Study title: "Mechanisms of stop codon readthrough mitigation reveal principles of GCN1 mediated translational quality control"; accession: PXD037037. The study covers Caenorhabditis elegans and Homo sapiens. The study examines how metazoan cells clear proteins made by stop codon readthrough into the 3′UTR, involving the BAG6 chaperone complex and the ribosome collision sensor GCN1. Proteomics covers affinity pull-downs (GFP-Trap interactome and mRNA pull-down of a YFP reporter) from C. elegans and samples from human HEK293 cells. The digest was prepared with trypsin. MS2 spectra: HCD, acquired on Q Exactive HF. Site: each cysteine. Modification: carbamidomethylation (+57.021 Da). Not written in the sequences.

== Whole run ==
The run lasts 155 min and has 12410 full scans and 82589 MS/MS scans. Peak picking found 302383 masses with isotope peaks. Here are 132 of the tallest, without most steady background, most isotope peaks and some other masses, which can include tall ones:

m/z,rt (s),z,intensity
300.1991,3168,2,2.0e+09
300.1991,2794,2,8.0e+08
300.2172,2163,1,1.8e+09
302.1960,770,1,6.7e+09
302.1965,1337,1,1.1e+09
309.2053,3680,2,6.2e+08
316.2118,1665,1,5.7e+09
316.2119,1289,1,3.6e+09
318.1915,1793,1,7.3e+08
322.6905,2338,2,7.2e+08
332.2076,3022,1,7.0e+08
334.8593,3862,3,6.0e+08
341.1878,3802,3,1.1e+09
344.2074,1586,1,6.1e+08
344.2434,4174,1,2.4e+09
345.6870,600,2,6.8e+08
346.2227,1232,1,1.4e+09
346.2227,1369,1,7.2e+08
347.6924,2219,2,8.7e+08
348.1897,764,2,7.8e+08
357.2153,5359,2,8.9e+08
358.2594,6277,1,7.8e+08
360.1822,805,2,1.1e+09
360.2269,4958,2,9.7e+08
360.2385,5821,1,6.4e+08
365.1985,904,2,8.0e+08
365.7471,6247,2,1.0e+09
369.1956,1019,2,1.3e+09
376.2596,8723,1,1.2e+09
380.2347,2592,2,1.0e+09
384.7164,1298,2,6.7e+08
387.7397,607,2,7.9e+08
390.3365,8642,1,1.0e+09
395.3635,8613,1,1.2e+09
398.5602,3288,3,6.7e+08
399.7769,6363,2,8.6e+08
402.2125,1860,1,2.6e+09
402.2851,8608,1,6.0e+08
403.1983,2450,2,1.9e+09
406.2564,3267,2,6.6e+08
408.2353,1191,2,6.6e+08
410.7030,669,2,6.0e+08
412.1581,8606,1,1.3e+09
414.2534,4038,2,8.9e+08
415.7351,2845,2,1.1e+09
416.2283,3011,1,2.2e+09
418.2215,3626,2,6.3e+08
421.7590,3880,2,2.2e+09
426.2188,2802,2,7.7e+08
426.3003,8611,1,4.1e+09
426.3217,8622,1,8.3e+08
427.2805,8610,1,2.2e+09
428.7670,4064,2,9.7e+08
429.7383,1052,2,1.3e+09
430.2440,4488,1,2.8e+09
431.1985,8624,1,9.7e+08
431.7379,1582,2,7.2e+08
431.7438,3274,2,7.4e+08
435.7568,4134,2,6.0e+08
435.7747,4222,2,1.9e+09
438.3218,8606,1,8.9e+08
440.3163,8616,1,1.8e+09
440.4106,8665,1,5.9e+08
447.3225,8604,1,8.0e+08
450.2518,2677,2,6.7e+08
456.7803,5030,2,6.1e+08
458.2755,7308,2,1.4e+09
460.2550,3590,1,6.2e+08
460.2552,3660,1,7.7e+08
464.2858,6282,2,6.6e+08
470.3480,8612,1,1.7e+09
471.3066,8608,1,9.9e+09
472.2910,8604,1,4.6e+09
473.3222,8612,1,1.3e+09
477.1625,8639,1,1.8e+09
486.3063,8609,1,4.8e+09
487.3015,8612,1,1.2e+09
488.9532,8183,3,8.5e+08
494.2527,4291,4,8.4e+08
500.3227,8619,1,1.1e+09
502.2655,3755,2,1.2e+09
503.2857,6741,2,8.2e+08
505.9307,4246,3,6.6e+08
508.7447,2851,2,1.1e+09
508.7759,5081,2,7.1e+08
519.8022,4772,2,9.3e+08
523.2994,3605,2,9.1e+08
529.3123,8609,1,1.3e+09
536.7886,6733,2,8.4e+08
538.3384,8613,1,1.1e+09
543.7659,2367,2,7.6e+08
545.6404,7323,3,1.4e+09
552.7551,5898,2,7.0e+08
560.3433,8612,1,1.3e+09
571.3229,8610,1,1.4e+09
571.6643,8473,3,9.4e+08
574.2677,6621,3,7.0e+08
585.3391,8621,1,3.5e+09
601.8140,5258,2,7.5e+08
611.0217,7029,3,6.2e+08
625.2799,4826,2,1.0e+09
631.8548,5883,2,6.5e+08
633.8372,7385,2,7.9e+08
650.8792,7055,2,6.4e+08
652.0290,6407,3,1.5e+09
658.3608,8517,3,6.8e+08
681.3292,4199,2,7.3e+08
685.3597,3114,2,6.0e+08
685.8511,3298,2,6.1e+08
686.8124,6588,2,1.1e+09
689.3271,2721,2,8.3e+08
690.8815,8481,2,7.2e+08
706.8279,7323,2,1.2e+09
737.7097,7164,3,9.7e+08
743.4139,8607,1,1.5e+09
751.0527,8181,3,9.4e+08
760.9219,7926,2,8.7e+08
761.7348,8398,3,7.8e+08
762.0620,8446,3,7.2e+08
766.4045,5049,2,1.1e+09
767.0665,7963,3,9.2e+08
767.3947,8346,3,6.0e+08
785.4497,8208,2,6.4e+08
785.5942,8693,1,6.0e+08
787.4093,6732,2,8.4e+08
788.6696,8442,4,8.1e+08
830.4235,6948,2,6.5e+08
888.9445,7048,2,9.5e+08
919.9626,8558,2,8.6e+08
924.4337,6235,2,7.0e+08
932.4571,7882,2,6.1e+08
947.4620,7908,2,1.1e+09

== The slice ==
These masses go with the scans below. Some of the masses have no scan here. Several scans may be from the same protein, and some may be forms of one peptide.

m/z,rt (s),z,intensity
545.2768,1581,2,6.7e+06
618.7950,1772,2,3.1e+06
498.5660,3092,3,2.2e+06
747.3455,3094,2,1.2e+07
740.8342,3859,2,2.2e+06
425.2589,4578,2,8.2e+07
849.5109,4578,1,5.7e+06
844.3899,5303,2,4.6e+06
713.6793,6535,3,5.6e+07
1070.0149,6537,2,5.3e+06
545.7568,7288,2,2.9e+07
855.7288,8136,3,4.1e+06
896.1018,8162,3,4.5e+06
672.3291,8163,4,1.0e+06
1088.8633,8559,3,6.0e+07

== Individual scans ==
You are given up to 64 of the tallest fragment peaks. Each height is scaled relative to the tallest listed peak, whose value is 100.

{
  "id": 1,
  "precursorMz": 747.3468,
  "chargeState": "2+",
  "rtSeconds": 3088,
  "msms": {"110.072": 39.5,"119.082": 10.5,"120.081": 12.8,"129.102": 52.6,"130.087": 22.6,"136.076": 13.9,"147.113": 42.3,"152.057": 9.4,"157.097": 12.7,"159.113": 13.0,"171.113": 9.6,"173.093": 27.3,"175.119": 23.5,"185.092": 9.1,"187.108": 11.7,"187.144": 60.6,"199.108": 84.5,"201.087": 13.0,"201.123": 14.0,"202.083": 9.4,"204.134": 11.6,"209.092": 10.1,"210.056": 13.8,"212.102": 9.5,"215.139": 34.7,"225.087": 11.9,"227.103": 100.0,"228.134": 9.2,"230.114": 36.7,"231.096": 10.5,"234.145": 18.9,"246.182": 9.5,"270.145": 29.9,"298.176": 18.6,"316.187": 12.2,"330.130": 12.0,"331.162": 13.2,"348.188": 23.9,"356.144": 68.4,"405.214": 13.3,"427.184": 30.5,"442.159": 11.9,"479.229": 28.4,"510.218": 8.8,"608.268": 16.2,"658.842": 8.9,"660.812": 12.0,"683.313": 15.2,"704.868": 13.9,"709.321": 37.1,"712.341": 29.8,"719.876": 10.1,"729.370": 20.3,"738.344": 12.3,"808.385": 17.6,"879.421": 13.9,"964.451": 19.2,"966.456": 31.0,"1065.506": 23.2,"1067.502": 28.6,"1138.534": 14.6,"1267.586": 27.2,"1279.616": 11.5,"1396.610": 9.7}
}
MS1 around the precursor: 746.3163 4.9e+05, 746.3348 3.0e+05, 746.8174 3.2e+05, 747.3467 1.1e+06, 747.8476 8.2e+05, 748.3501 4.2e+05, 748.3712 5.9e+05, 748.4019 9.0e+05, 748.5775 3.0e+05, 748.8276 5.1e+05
Interpreted peaks: 227.10 b2 | 199.11 a2 | 356.14 b3 | 129.10 y1-18 | 147.11 y1 | 709.32 y6 | 966.46 y9 | 427.18 b4 | 1067.50 y10 | 479.23 y4 | 173.09 int. AT | 1267.59 y12 | 348.19 y3 | 130.09 y1-17 | 234.15 y2 | 808.39 y7 | 608.27 y5 | 1138.53 y11 | 201.12 int. VT | 879.42 y8 | 331.16 y3-17 | 201.09 int. EA | 738.34 precursor-18^2+ | 330.13 int. EEA | 231.10 int. TE | 209.09 b2-18 | 1396.61 y13 | 171.11 int. AV | 202.08 int. NS | 510.22 b5-18
Match: PEEATSAVTEMNSK
How sure: 0.99

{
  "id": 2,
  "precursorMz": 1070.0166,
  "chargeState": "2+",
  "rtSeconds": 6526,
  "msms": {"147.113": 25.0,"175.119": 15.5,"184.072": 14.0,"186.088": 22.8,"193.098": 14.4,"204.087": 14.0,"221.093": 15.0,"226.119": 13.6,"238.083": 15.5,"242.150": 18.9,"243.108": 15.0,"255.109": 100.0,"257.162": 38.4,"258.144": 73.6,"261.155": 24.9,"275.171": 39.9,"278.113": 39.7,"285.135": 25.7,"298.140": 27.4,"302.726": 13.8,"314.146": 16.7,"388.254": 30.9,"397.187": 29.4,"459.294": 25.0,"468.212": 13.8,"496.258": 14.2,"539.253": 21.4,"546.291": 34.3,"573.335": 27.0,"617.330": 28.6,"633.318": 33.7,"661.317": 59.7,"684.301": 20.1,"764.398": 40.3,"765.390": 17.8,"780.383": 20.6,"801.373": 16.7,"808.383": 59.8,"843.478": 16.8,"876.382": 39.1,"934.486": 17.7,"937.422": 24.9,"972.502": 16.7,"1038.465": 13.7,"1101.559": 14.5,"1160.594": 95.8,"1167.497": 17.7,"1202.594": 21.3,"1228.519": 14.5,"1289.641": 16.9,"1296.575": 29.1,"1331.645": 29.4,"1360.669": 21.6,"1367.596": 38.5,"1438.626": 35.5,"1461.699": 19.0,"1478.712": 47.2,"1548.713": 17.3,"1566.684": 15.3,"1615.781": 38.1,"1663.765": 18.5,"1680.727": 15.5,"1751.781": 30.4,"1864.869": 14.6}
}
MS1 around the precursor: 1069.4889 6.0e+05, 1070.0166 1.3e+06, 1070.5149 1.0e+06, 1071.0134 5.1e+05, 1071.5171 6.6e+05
Interpreted peaks: 258.14 y2-17 | 808.38 b7 | 661.32 b6 | 1478.71 y13 | 275.17 y2 | 278.11 b3 | 876.38 b16^2+ | 1367.60 b12 | 257.16 y2-18 | 1615.78 y14 | 1438.63 b13 | 633.32 a6 | 388.25 y3 | 1751.78 b16 | 1331.65 y12 | 1296.58 b11 | 573.34 y5 | 285.14 int. HF | 147.11 y1 | 459.29 y4 | 937.42 b8 | 186.09 int. NA | 1202.59 y11 | 780.38 a7 | 684.30 b12^2+ | 1461.70 y13-17 | 242.15 int. IQ | 1167.50 b10 | 843.48 y8 | 314.15 int. AQN | 972.50 y9 | 1680.73 b15 | 1566.68 b14 | 243.11 int. QN | 221.09 b2 | 1864.87 b17 | 1101.56 y10 | 193.10 a2 | 1038.47 b9
Match: GYGFVHFETEEAAQNAIQK
How sure: 0.99

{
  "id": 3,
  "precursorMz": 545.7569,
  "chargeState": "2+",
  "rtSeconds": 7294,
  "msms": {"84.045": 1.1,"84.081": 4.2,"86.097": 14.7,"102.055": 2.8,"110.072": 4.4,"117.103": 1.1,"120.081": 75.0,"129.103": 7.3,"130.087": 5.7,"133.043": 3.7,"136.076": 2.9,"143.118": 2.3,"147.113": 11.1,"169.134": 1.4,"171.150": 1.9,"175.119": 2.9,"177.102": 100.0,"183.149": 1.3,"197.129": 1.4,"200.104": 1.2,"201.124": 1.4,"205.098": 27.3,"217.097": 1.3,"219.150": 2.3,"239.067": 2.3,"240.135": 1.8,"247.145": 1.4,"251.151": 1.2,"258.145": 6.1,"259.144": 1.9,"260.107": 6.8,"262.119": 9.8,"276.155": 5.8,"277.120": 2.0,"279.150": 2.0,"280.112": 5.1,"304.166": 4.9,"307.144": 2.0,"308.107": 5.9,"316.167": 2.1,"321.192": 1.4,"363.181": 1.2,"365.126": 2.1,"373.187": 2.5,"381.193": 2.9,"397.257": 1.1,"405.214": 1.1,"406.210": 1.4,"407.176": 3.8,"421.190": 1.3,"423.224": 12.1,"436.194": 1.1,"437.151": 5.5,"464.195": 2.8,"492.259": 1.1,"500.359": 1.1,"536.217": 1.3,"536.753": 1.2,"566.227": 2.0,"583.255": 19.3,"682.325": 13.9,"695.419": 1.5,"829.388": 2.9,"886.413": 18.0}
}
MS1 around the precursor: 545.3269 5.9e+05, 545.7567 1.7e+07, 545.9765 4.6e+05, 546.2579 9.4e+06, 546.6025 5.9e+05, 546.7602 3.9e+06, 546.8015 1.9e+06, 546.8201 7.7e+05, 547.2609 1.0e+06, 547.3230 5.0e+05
Interpreted peaks: 177.10 a2 | 120.08 F immonium | 205.10 b2 | 583.26 y4 | 886.41 y7 | 682.33 y5 | 423.22 y3 | 147.11 y1 | 262.12 b3 | 129.10 y1-18 | 260.11 int. VC | 258.15 y2-18 | 308.11 int. CF | 276.16 y2 | 130.09 y1-17 | 437.15 int. CFE | 280.11 int. CF-28 | 304.17 int. GFV | 84.08 K-17 immonium | 407.18 int. FVC | 133.04 C(cam) immonium | 829.39 y6 | 102.06 E immonium | 464.20 int. GFVC | 219.15 int. FV-28 | 566.23 y4-17 | 277.12 int. FE | 247.15 int. FV | 536.22 int. VCFE | 536.75 precursor-18^2+ | 405.21 y3-18 | 84.05 E-18 immonium
Match: GFGFVCFEK
How sure: 0.99

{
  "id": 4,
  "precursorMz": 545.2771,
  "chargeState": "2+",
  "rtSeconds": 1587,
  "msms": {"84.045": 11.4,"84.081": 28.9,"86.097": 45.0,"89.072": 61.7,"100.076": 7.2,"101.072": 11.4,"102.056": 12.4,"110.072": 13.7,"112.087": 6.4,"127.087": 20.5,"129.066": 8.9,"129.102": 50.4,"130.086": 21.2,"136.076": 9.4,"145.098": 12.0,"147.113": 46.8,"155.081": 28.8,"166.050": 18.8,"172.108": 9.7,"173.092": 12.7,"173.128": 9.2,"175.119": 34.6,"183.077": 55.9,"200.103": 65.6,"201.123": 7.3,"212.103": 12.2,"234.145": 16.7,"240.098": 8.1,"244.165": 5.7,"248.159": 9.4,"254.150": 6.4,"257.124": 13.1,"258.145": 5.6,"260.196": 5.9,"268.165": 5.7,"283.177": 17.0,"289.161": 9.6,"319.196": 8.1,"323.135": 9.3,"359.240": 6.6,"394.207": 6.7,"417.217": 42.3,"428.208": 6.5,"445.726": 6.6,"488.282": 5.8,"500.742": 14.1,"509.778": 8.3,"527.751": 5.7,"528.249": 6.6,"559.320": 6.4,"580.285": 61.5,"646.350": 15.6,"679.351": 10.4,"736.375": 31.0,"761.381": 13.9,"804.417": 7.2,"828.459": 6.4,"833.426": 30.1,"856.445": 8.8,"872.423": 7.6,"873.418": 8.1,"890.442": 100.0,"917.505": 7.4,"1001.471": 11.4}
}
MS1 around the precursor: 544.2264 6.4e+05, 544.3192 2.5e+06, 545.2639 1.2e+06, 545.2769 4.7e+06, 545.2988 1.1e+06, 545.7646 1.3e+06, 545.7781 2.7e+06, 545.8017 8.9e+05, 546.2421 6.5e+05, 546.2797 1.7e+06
Interpreted peaks: 890.44 y8 | 200.10 b2 | 580.29 y4 | 183.08 b2-17 | 417.22 y3 | 175.12 y1 | 736.38 y6 | 833.43 y7 | 155.08 int. GP | 127.09 int. GP-28 | 257.12 b3 | 212.10 int. GPG | 101.07 Q immonium | 84.05 Q-17 immonium | 1001.47 y9-17 | 679.35 y5 | 172.11 a2 | 289.16 y2 | 136.08 Y immonium | 240.10 b3-17 | 873.42 y8-17 | 445.73 y8^2+ | 112.09 R-17 immonium | 254.15 int. PGV
Match: AQGPGVYQNR
How sure: 0.99

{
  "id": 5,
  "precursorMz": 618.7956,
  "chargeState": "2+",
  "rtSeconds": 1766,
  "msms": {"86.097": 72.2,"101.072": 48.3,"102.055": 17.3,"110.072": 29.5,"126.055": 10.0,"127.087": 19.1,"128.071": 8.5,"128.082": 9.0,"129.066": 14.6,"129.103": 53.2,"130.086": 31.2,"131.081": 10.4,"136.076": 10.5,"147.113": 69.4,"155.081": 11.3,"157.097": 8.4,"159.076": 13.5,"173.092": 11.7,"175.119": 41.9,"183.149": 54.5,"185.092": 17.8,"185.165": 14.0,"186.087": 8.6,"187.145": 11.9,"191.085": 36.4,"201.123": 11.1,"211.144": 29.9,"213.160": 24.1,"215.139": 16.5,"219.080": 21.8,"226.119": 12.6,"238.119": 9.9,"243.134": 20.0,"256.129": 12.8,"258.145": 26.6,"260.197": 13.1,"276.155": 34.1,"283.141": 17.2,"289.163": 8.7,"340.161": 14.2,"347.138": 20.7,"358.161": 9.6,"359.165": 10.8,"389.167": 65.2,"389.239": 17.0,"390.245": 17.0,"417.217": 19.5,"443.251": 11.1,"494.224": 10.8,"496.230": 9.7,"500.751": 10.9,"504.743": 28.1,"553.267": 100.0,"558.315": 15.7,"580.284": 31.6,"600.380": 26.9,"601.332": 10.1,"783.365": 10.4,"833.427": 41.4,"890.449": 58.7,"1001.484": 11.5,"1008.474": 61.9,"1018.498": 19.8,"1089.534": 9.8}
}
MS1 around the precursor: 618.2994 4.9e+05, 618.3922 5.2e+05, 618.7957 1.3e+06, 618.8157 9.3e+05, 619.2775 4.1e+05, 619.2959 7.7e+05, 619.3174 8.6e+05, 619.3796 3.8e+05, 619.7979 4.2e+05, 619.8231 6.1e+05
Against scan 4, this peptide measures about 147.04 Da heavier. The peaks in common include that scan's y1, y2, y3, y4, y7 and y8. Moved by the same mass: scan 4's b2 to 347.14 (b3 here).
Interpreted peaks: 890.45 y8 | 101.07 Q immonium | 175.12 y1 | 833.43 y7 | 191.09 a2 | 580.28 y4 | 219.08 b2 | 347.14 b3 | 1018.50 y9 | 417.22 y3 | 283.14 b3-64 | 340.16 b4-64 | 1001.48 y9-17 | 155.08 b2-64 | 136.08 Y immonium | 1089.53 y10 | 289.16 y2
Match: M[Oxidation]AQGPGVYQNR
How sure: 0.99

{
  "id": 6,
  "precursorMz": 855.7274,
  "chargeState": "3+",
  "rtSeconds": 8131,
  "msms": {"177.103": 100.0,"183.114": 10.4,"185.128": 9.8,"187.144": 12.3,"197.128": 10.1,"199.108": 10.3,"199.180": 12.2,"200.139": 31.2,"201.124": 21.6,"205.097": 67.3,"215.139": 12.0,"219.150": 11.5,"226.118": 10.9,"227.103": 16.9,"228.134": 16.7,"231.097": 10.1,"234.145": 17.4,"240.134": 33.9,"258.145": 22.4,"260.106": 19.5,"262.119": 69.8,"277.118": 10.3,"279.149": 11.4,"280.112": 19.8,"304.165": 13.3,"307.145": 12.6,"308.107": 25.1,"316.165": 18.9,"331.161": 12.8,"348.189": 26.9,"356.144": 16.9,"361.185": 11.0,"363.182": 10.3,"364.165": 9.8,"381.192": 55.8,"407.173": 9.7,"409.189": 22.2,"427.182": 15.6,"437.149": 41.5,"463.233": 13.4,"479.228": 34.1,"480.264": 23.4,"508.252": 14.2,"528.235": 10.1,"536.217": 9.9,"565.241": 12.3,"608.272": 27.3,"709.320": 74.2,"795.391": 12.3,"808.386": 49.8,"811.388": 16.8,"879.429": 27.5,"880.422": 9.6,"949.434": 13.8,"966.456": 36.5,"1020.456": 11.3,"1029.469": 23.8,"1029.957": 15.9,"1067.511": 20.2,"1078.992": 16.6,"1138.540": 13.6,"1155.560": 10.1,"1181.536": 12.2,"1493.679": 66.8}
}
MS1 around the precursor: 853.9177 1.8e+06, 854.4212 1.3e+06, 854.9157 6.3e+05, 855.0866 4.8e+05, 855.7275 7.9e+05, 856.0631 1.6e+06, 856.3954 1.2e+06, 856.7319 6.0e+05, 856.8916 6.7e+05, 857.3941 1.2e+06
Against scan 1, this peptide measures about 1071.48 Da heavier. The peaks in common include scan 1's y4, y5, y6, y7, y8, y9, y10 and y11.
Interpreted peaks: 177.10 a2 | 709.32 y6 | 262.12 b3 | 205.10 b2 | 1493.68 y14 | 381.19 a4 | 808.39 y7 | 437.15 int. CFE | 966.46 y9 | 479.23 y4 | 240.13 int. EK-18 | 879.43 y8 | 608.27 y5 | 348.19 y3 | 308.11 int. CF | 1029.47 y18^2+ | 480.26 a5 | 258.15 int. EK | 409.19 b4 | 201.12 int. VT | 1067.51 y10 | 280.11 int. CF-28 | 260.11 int. VC | 234.15 y2 | 356.14 int. PEE | 227.10 int. PE | 811.39 y15^2+ | 1078.99 y19^2+ | 427.18 int. PEEA | 508.25 b5 | 1138.54 y11 | 304.17 int. GFV | 331.16 y3-17 | 565.24 int. CFEK | 1020.46 y18-18^2+ | 183.11 int. VT-18 | 199.11 int. PE-28 | 277.12 int. FE | 231.10 int. TE | 528.24 b9-17^2+ | 536.22 int. VCFE | 407.17 int. FVC
Match: GFGFVCFEKPEEATSAVTEMNSK
How sure: 0.99

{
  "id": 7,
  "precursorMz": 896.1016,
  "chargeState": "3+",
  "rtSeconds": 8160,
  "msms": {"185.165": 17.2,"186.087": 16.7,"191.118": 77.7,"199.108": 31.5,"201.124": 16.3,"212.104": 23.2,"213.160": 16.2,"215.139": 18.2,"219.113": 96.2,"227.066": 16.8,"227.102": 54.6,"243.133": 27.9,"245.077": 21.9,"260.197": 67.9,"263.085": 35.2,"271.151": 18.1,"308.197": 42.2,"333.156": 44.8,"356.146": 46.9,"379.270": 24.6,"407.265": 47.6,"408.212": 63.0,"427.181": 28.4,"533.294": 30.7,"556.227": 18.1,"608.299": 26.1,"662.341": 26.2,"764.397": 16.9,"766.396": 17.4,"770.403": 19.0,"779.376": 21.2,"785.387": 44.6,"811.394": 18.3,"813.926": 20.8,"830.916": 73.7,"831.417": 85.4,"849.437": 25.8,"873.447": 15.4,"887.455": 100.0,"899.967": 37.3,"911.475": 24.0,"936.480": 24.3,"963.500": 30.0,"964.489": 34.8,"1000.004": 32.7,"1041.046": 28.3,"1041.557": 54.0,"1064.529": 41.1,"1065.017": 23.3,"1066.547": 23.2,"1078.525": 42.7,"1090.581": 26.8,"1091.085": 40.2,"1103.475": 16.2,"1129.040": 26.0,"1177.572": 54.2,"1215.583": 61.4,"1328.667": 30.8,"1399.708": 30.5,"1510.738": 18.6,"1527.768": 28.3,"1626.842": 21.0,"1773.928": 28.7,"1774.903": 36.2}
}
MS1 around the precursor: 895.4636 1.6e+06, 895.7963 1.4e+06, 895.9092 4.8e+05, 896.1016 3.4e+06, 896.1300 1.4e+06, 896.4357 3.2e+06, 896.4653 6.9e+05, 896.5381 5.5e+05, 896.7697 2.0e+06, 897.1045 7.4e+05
Interpreted peaks: 219.11 b2 | 191.12 a2 | 260.20 y2 | 1215.58 y11 | 227.10 int. PE | 1177.57 y22^2+ | 356.15 int. PEE | 333.16 b3 | 785.39 y22^3+ | 1078.53 y10 | 1064.53 y20^2+ | 899.97 y17^2+ | 964.49 y18^2+ | 1000.00 y19^2+ | 199.11 int. PE-28 | 1328.67 y12 | 533.29 y5 | 1399.71 y13 | 963.50 y9 | 427.18 int. PEEA | 1527.77 y14 | 243.13 int. IE | 662.34 y6 | 608.30 y11^2+ | 1129.04 y21^2+ | 849.44 y16^2+ | 212.10 int. NP | 1626.84 y15 | 813.93 y15^2+ | 1510.74 y14-17 | 215.14 int. TI | 556.23 int. PEEAE | 764.40 y14^2+ | 186.09 int. AN
Match: FANPEEAETAVQALHDSTIEGTDLK
How sure: 0.99

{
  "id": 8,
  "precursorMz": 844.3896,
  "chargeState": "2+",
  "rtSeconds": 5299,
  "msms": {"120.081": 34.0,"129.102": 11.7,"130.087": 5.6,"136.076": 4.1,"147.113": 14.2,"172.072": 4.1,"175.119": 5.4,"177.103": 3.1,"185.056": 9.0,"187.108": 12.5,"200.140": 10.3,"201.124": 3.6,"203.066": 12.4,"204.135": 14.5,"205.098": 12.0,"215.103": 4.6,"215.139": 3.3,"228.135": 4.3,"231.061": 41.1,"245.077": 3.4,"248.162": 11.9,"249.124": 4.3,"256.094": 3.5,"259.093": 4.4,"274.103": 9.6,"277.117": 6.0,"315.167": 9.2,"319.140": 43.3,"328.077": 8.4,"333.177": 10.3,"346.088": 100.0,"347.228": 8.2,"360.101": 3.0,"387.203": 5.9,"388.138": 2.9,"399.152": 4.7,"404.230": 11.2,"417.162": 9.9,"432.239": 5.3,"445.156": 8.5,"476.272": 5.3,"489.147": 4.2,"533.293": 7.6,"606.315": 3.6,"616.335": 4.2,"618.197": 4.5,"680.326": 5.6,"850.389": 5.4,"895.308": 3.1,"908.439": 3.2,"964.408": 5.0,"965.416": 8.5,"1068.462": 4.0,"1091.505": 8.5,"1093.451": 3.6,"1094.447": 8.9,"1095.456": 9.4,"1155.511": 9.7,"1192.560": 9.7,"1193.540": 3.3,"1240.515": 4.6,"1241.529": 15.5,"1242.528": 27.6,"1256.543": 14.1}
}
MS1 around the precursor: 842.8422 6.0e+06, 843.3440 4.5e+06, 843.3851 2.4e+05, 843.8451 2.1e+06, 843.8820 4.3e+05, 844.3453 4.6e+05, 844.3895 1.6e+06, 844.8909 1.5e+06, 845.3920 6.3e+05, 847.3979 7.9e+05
Interpreted peaks: 319.14 b3 | 120.08 F immonium | 204.14 y2 | 147.11 y1 | 1256.54 b11 | 187.11 y2-17 | 205.10 b2 | 129.10 y1-18 | 333.18 y3 | 1155.51 y10 | 315.17 y3-18 | 1091.51 y10-64 | 533.29 y5 | 680.33 y6 | 130.09 y1-17 | 432.24 y4 | 1068.46 y9 | 908.44 y8 | 177.10 a2
Match: FGNITSCEVM[Oxidation]TVEGK
How sure: 0.99

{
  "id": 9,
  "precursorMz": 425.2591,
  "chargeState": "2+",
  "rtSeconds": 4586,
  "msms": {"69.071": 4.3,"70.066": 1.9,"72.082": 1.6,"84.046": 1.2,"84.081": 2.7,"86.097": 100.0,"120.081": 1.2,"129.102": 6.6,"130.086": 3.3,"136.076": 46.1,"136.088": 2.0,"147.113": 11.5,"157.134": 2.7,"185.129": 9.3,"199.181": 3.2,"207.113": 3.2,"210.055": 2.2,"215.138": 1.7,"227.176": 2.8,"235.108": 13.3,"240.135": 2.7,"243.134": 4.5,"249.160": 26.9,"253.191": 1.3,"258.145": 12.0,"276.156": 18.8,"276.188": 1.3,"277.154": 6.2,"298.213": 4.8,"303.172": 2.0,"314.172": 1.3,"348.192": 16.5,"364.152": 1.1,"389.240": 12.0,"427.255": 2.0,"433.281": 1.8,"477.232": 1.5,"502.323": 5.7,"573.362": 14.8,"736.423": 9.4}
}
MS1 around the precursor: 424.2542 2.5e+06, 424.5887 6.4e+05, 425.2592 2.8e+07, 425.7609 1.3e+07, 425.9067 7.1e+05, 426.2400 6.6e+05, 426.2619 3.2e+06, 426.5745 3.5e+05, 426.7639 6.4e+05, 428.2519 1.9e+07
Interpreted peaks: 86.10 L/I immonium | 136.08 Y immonium | 249.16 a2 | 276.16 y2 | 348.19 b3 | 573.36 y5 | 235.11 int. YA | 389.24 y3 | 258.15 y2-18 | 147.11 y1 | 736.42 y6 | 185.13 int. AL | 129.10 y1-18 | 277.15 b2 | 502.32 y4 | 298.21 int. ALI | 243.13 int. IE | 130.09 y1-17 | 207.11 int. YA-28 | 199.18 int. LI-28 | 227.18 int. LI | 84.08 K-17 immonium | 157.13 int. AL-28 | 427.26 int. ALIE | 215.14 int. IE-28 | 84.05 E-18 immonium
Match: IYALIEK
How sure: 0.99

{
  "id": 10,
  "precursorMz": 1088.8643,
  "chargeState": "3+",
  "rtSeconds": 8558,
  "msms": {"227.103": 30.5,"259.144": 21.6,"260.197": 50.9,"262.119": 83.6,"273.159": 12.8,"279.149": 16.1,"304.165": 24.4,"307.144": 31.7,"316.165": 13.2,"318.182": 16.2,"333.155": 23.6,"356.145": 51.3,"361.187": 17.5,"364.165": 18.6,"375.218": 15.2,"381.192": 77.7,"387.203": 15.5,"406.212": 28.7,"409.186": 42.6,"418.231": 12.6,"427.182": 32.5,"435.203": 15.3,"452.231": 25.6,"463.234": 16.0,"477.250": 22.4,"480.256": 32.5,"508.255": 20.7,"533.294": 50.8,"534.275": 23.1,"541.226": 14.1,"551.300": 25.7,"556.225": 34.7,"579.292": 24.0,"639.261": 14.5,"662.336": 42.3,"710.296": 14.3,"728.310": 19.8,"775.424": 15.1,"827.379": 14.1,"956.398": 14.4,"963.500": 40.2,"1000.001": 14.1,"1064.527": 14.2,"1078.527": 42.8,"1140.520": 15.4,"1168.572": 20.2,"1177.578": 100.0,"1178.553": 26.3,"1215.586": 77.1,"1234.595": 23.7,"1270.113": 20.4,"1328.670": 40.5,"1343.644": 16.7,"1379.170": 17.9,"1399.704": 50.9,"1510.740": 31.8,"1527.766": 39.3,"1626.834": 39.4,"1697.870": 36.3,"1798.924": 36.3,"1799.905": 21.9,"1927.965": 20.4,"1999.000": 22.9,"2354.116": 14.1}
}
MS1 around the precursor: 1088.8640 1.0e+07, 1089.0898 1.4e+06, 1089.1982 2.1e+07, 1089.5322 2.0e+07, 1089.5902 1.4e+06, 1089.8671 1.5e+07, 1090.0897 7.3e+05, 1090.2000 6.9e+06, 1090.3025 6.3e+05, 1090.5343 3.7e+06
Relative to scan 7, this peptide measures about 578.29 Da heavier. Shared peaks include scan 7's y11, y12, y13, y14, y15, y19^2+, y20^2+ and y22^2+.
Interpreted peaks: 1177.58 y22^2+ | 262.12 b3 | 381.19 a4 | 1215.59 y11 | 356.15 int. PEE | 260.20 y2 | 1399.70 y13 | 533.29 y5 | 1078.53 y10 | 409.19 b4 | 662.34 y6 | 1328.67 y12 | 963.50 y9 | 1626.83 y15 | 1527.77 y14 | 1697.87 y16 | 1798.92 y17 | 556.23 int. PEEAE | 427.18 int. PEEA | 1510.74 y14-17 | 227.10 int. PE | 551.30 a6 | 304.17 int. GFV | 579.29 b6 | 1234.60 y23^2+ | 333.16 int. FAN | 1999.00 y19 | 508.26 b5 | 1270.11 y24^2+ | 1927.97 y18 | 1168.57 y22-18^2+ | 1379.17 y26^2+ | 1343.64 y25^2+ | 318.18 int. FVA | 775.42 y7 | 1064.53 y20^2+ | 1000.00 y19^2+
Match: GFGFVAFANPEEAETAVQALHDSTIEGTDLK
How sure: 0.99

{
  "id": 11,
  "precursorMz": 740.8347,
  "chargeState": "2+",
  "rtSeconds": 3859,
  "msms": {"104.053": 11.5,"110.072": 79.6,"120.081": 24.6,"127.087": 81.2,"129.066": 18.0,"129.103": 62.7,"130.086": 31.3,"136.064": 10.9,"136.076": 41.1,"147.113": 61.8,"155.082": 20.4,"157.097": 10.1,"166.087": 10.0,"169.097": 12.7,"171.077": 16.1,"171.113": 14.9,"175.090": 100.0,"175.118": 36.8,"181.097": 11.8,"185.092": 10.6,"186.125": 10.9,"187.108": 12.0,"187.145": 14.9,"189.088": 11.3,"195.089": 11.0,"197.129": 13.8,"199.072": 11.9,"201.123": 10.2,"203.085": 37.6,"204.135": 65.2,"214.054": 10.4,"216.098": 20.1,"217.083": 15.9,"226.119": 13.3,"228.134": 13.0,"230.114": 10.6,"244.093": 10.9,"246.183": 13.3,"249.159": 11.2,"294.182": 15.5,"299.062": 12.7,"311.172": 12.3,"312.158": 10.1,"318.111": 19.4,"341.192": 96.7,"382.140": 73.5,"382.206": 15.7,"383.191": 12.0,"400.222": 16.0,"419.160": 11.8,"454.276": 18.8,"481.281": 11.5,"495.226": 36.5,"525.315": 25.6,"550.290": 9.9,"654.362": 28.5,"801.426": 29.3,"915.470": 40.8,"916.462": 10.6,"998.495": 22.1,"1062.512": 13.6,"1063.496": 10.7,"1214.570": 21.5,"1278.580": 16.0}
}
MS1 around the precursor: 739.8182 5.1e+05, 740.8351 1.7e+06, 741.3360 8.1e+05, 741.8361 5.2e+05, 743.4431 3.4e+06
Interpreted peaks: 175.09 a2 | 341.19 y3 | 110.07 H immonium | 204.14 y2 | 129.10 y1-18 | 147.11 y1 | 915.47 y8 | 203.09 b2 | 130.09 y1-17 | 801.43 y7 | 654.36 y6 | 525.32 y5 | 120.08 F immonium | 318.11 b3 | 454.28 y4 | 1278.58 y11 | 217.08 int. DT | 1062.51 y9 | 187.11 y2-17 | 199.07 int. DT-18 | 419.16 b4 | 104.05 M immonium | 189.09 int. DT-28 | 195.09 int. HG | 186.13 y2-18
Match: AMDTM[Oxidation]NFEALHGK
How sure: 0.99

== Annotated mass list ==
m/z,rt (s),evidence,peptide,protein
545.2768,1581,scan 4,AQGPGVYQNR,Polyadenylate-binding protein (Q17350)
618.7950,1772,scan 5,M[Oxidation]AQGPGVYQNR,Polyadenylate-binding protein (Q17350)
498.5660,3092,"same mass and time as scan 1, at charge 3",PEEATSAVTEMNSK,Polyadenylate-binding protein (Q17350)
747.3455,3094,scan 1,PEEATSAVTEMNSK,Polyadenylate-binding protein (Q17350)
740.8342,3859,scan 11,AMDTM[Oxidation]NFEALHGK,Polyadenylate-binding protein (Q17350)
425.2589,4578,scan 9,IYALIEK,Polyadenylate-binding protein (Q17350)
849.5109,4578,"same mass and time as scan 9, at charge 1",IYALIEK,Polyadenylate-binding protein (Q17350)
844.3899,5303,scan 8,FGNITSCEVM[Oxidation]TVEGK,Polyadenylate-binding protein (Q17350)
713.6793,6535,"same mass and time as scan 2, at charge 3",GYGFVHFETEEAAQNAIQK,Polyadenylate-binding protein (Q17350)
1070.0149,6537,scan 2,GYGFVHFETEEAAQNAIQK,Polyadenylate-binding protein (Q17350)
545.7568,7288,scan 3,GFGFVCFEK,Polyadenylate-binding protein (Q17350)
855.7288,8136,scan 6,GFGFVCFEKPEEATSAVTEMNSK,Polyadenylate-binding protein (Q17350)
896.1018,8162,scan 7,FANPEEAETAVQALHDSTIEGTDLK,Polyadenylate-binding protein (Q17350)
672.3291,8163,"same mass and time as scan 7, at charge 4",FANPEEAETAVQALHDSTIEGTDLK,Polyadenylate-binding protein (Q17350)
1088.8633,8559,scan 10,GFGFVAFANPEEAETAVQALHDSTIEGTDLK,Polyadenylate-binding protein (Q17350)

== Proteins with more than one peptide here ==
- Scans 1, 2, 3, 4, 5, 6, 7, 8, 9, 10 and 11: 11 peptides of Polyadenylate-binding protein (Q17350). These scans cover residues 89-101, 161-179, 236-250, 253-283, 358-380, 473-483 and 590-596 of its 646 residues.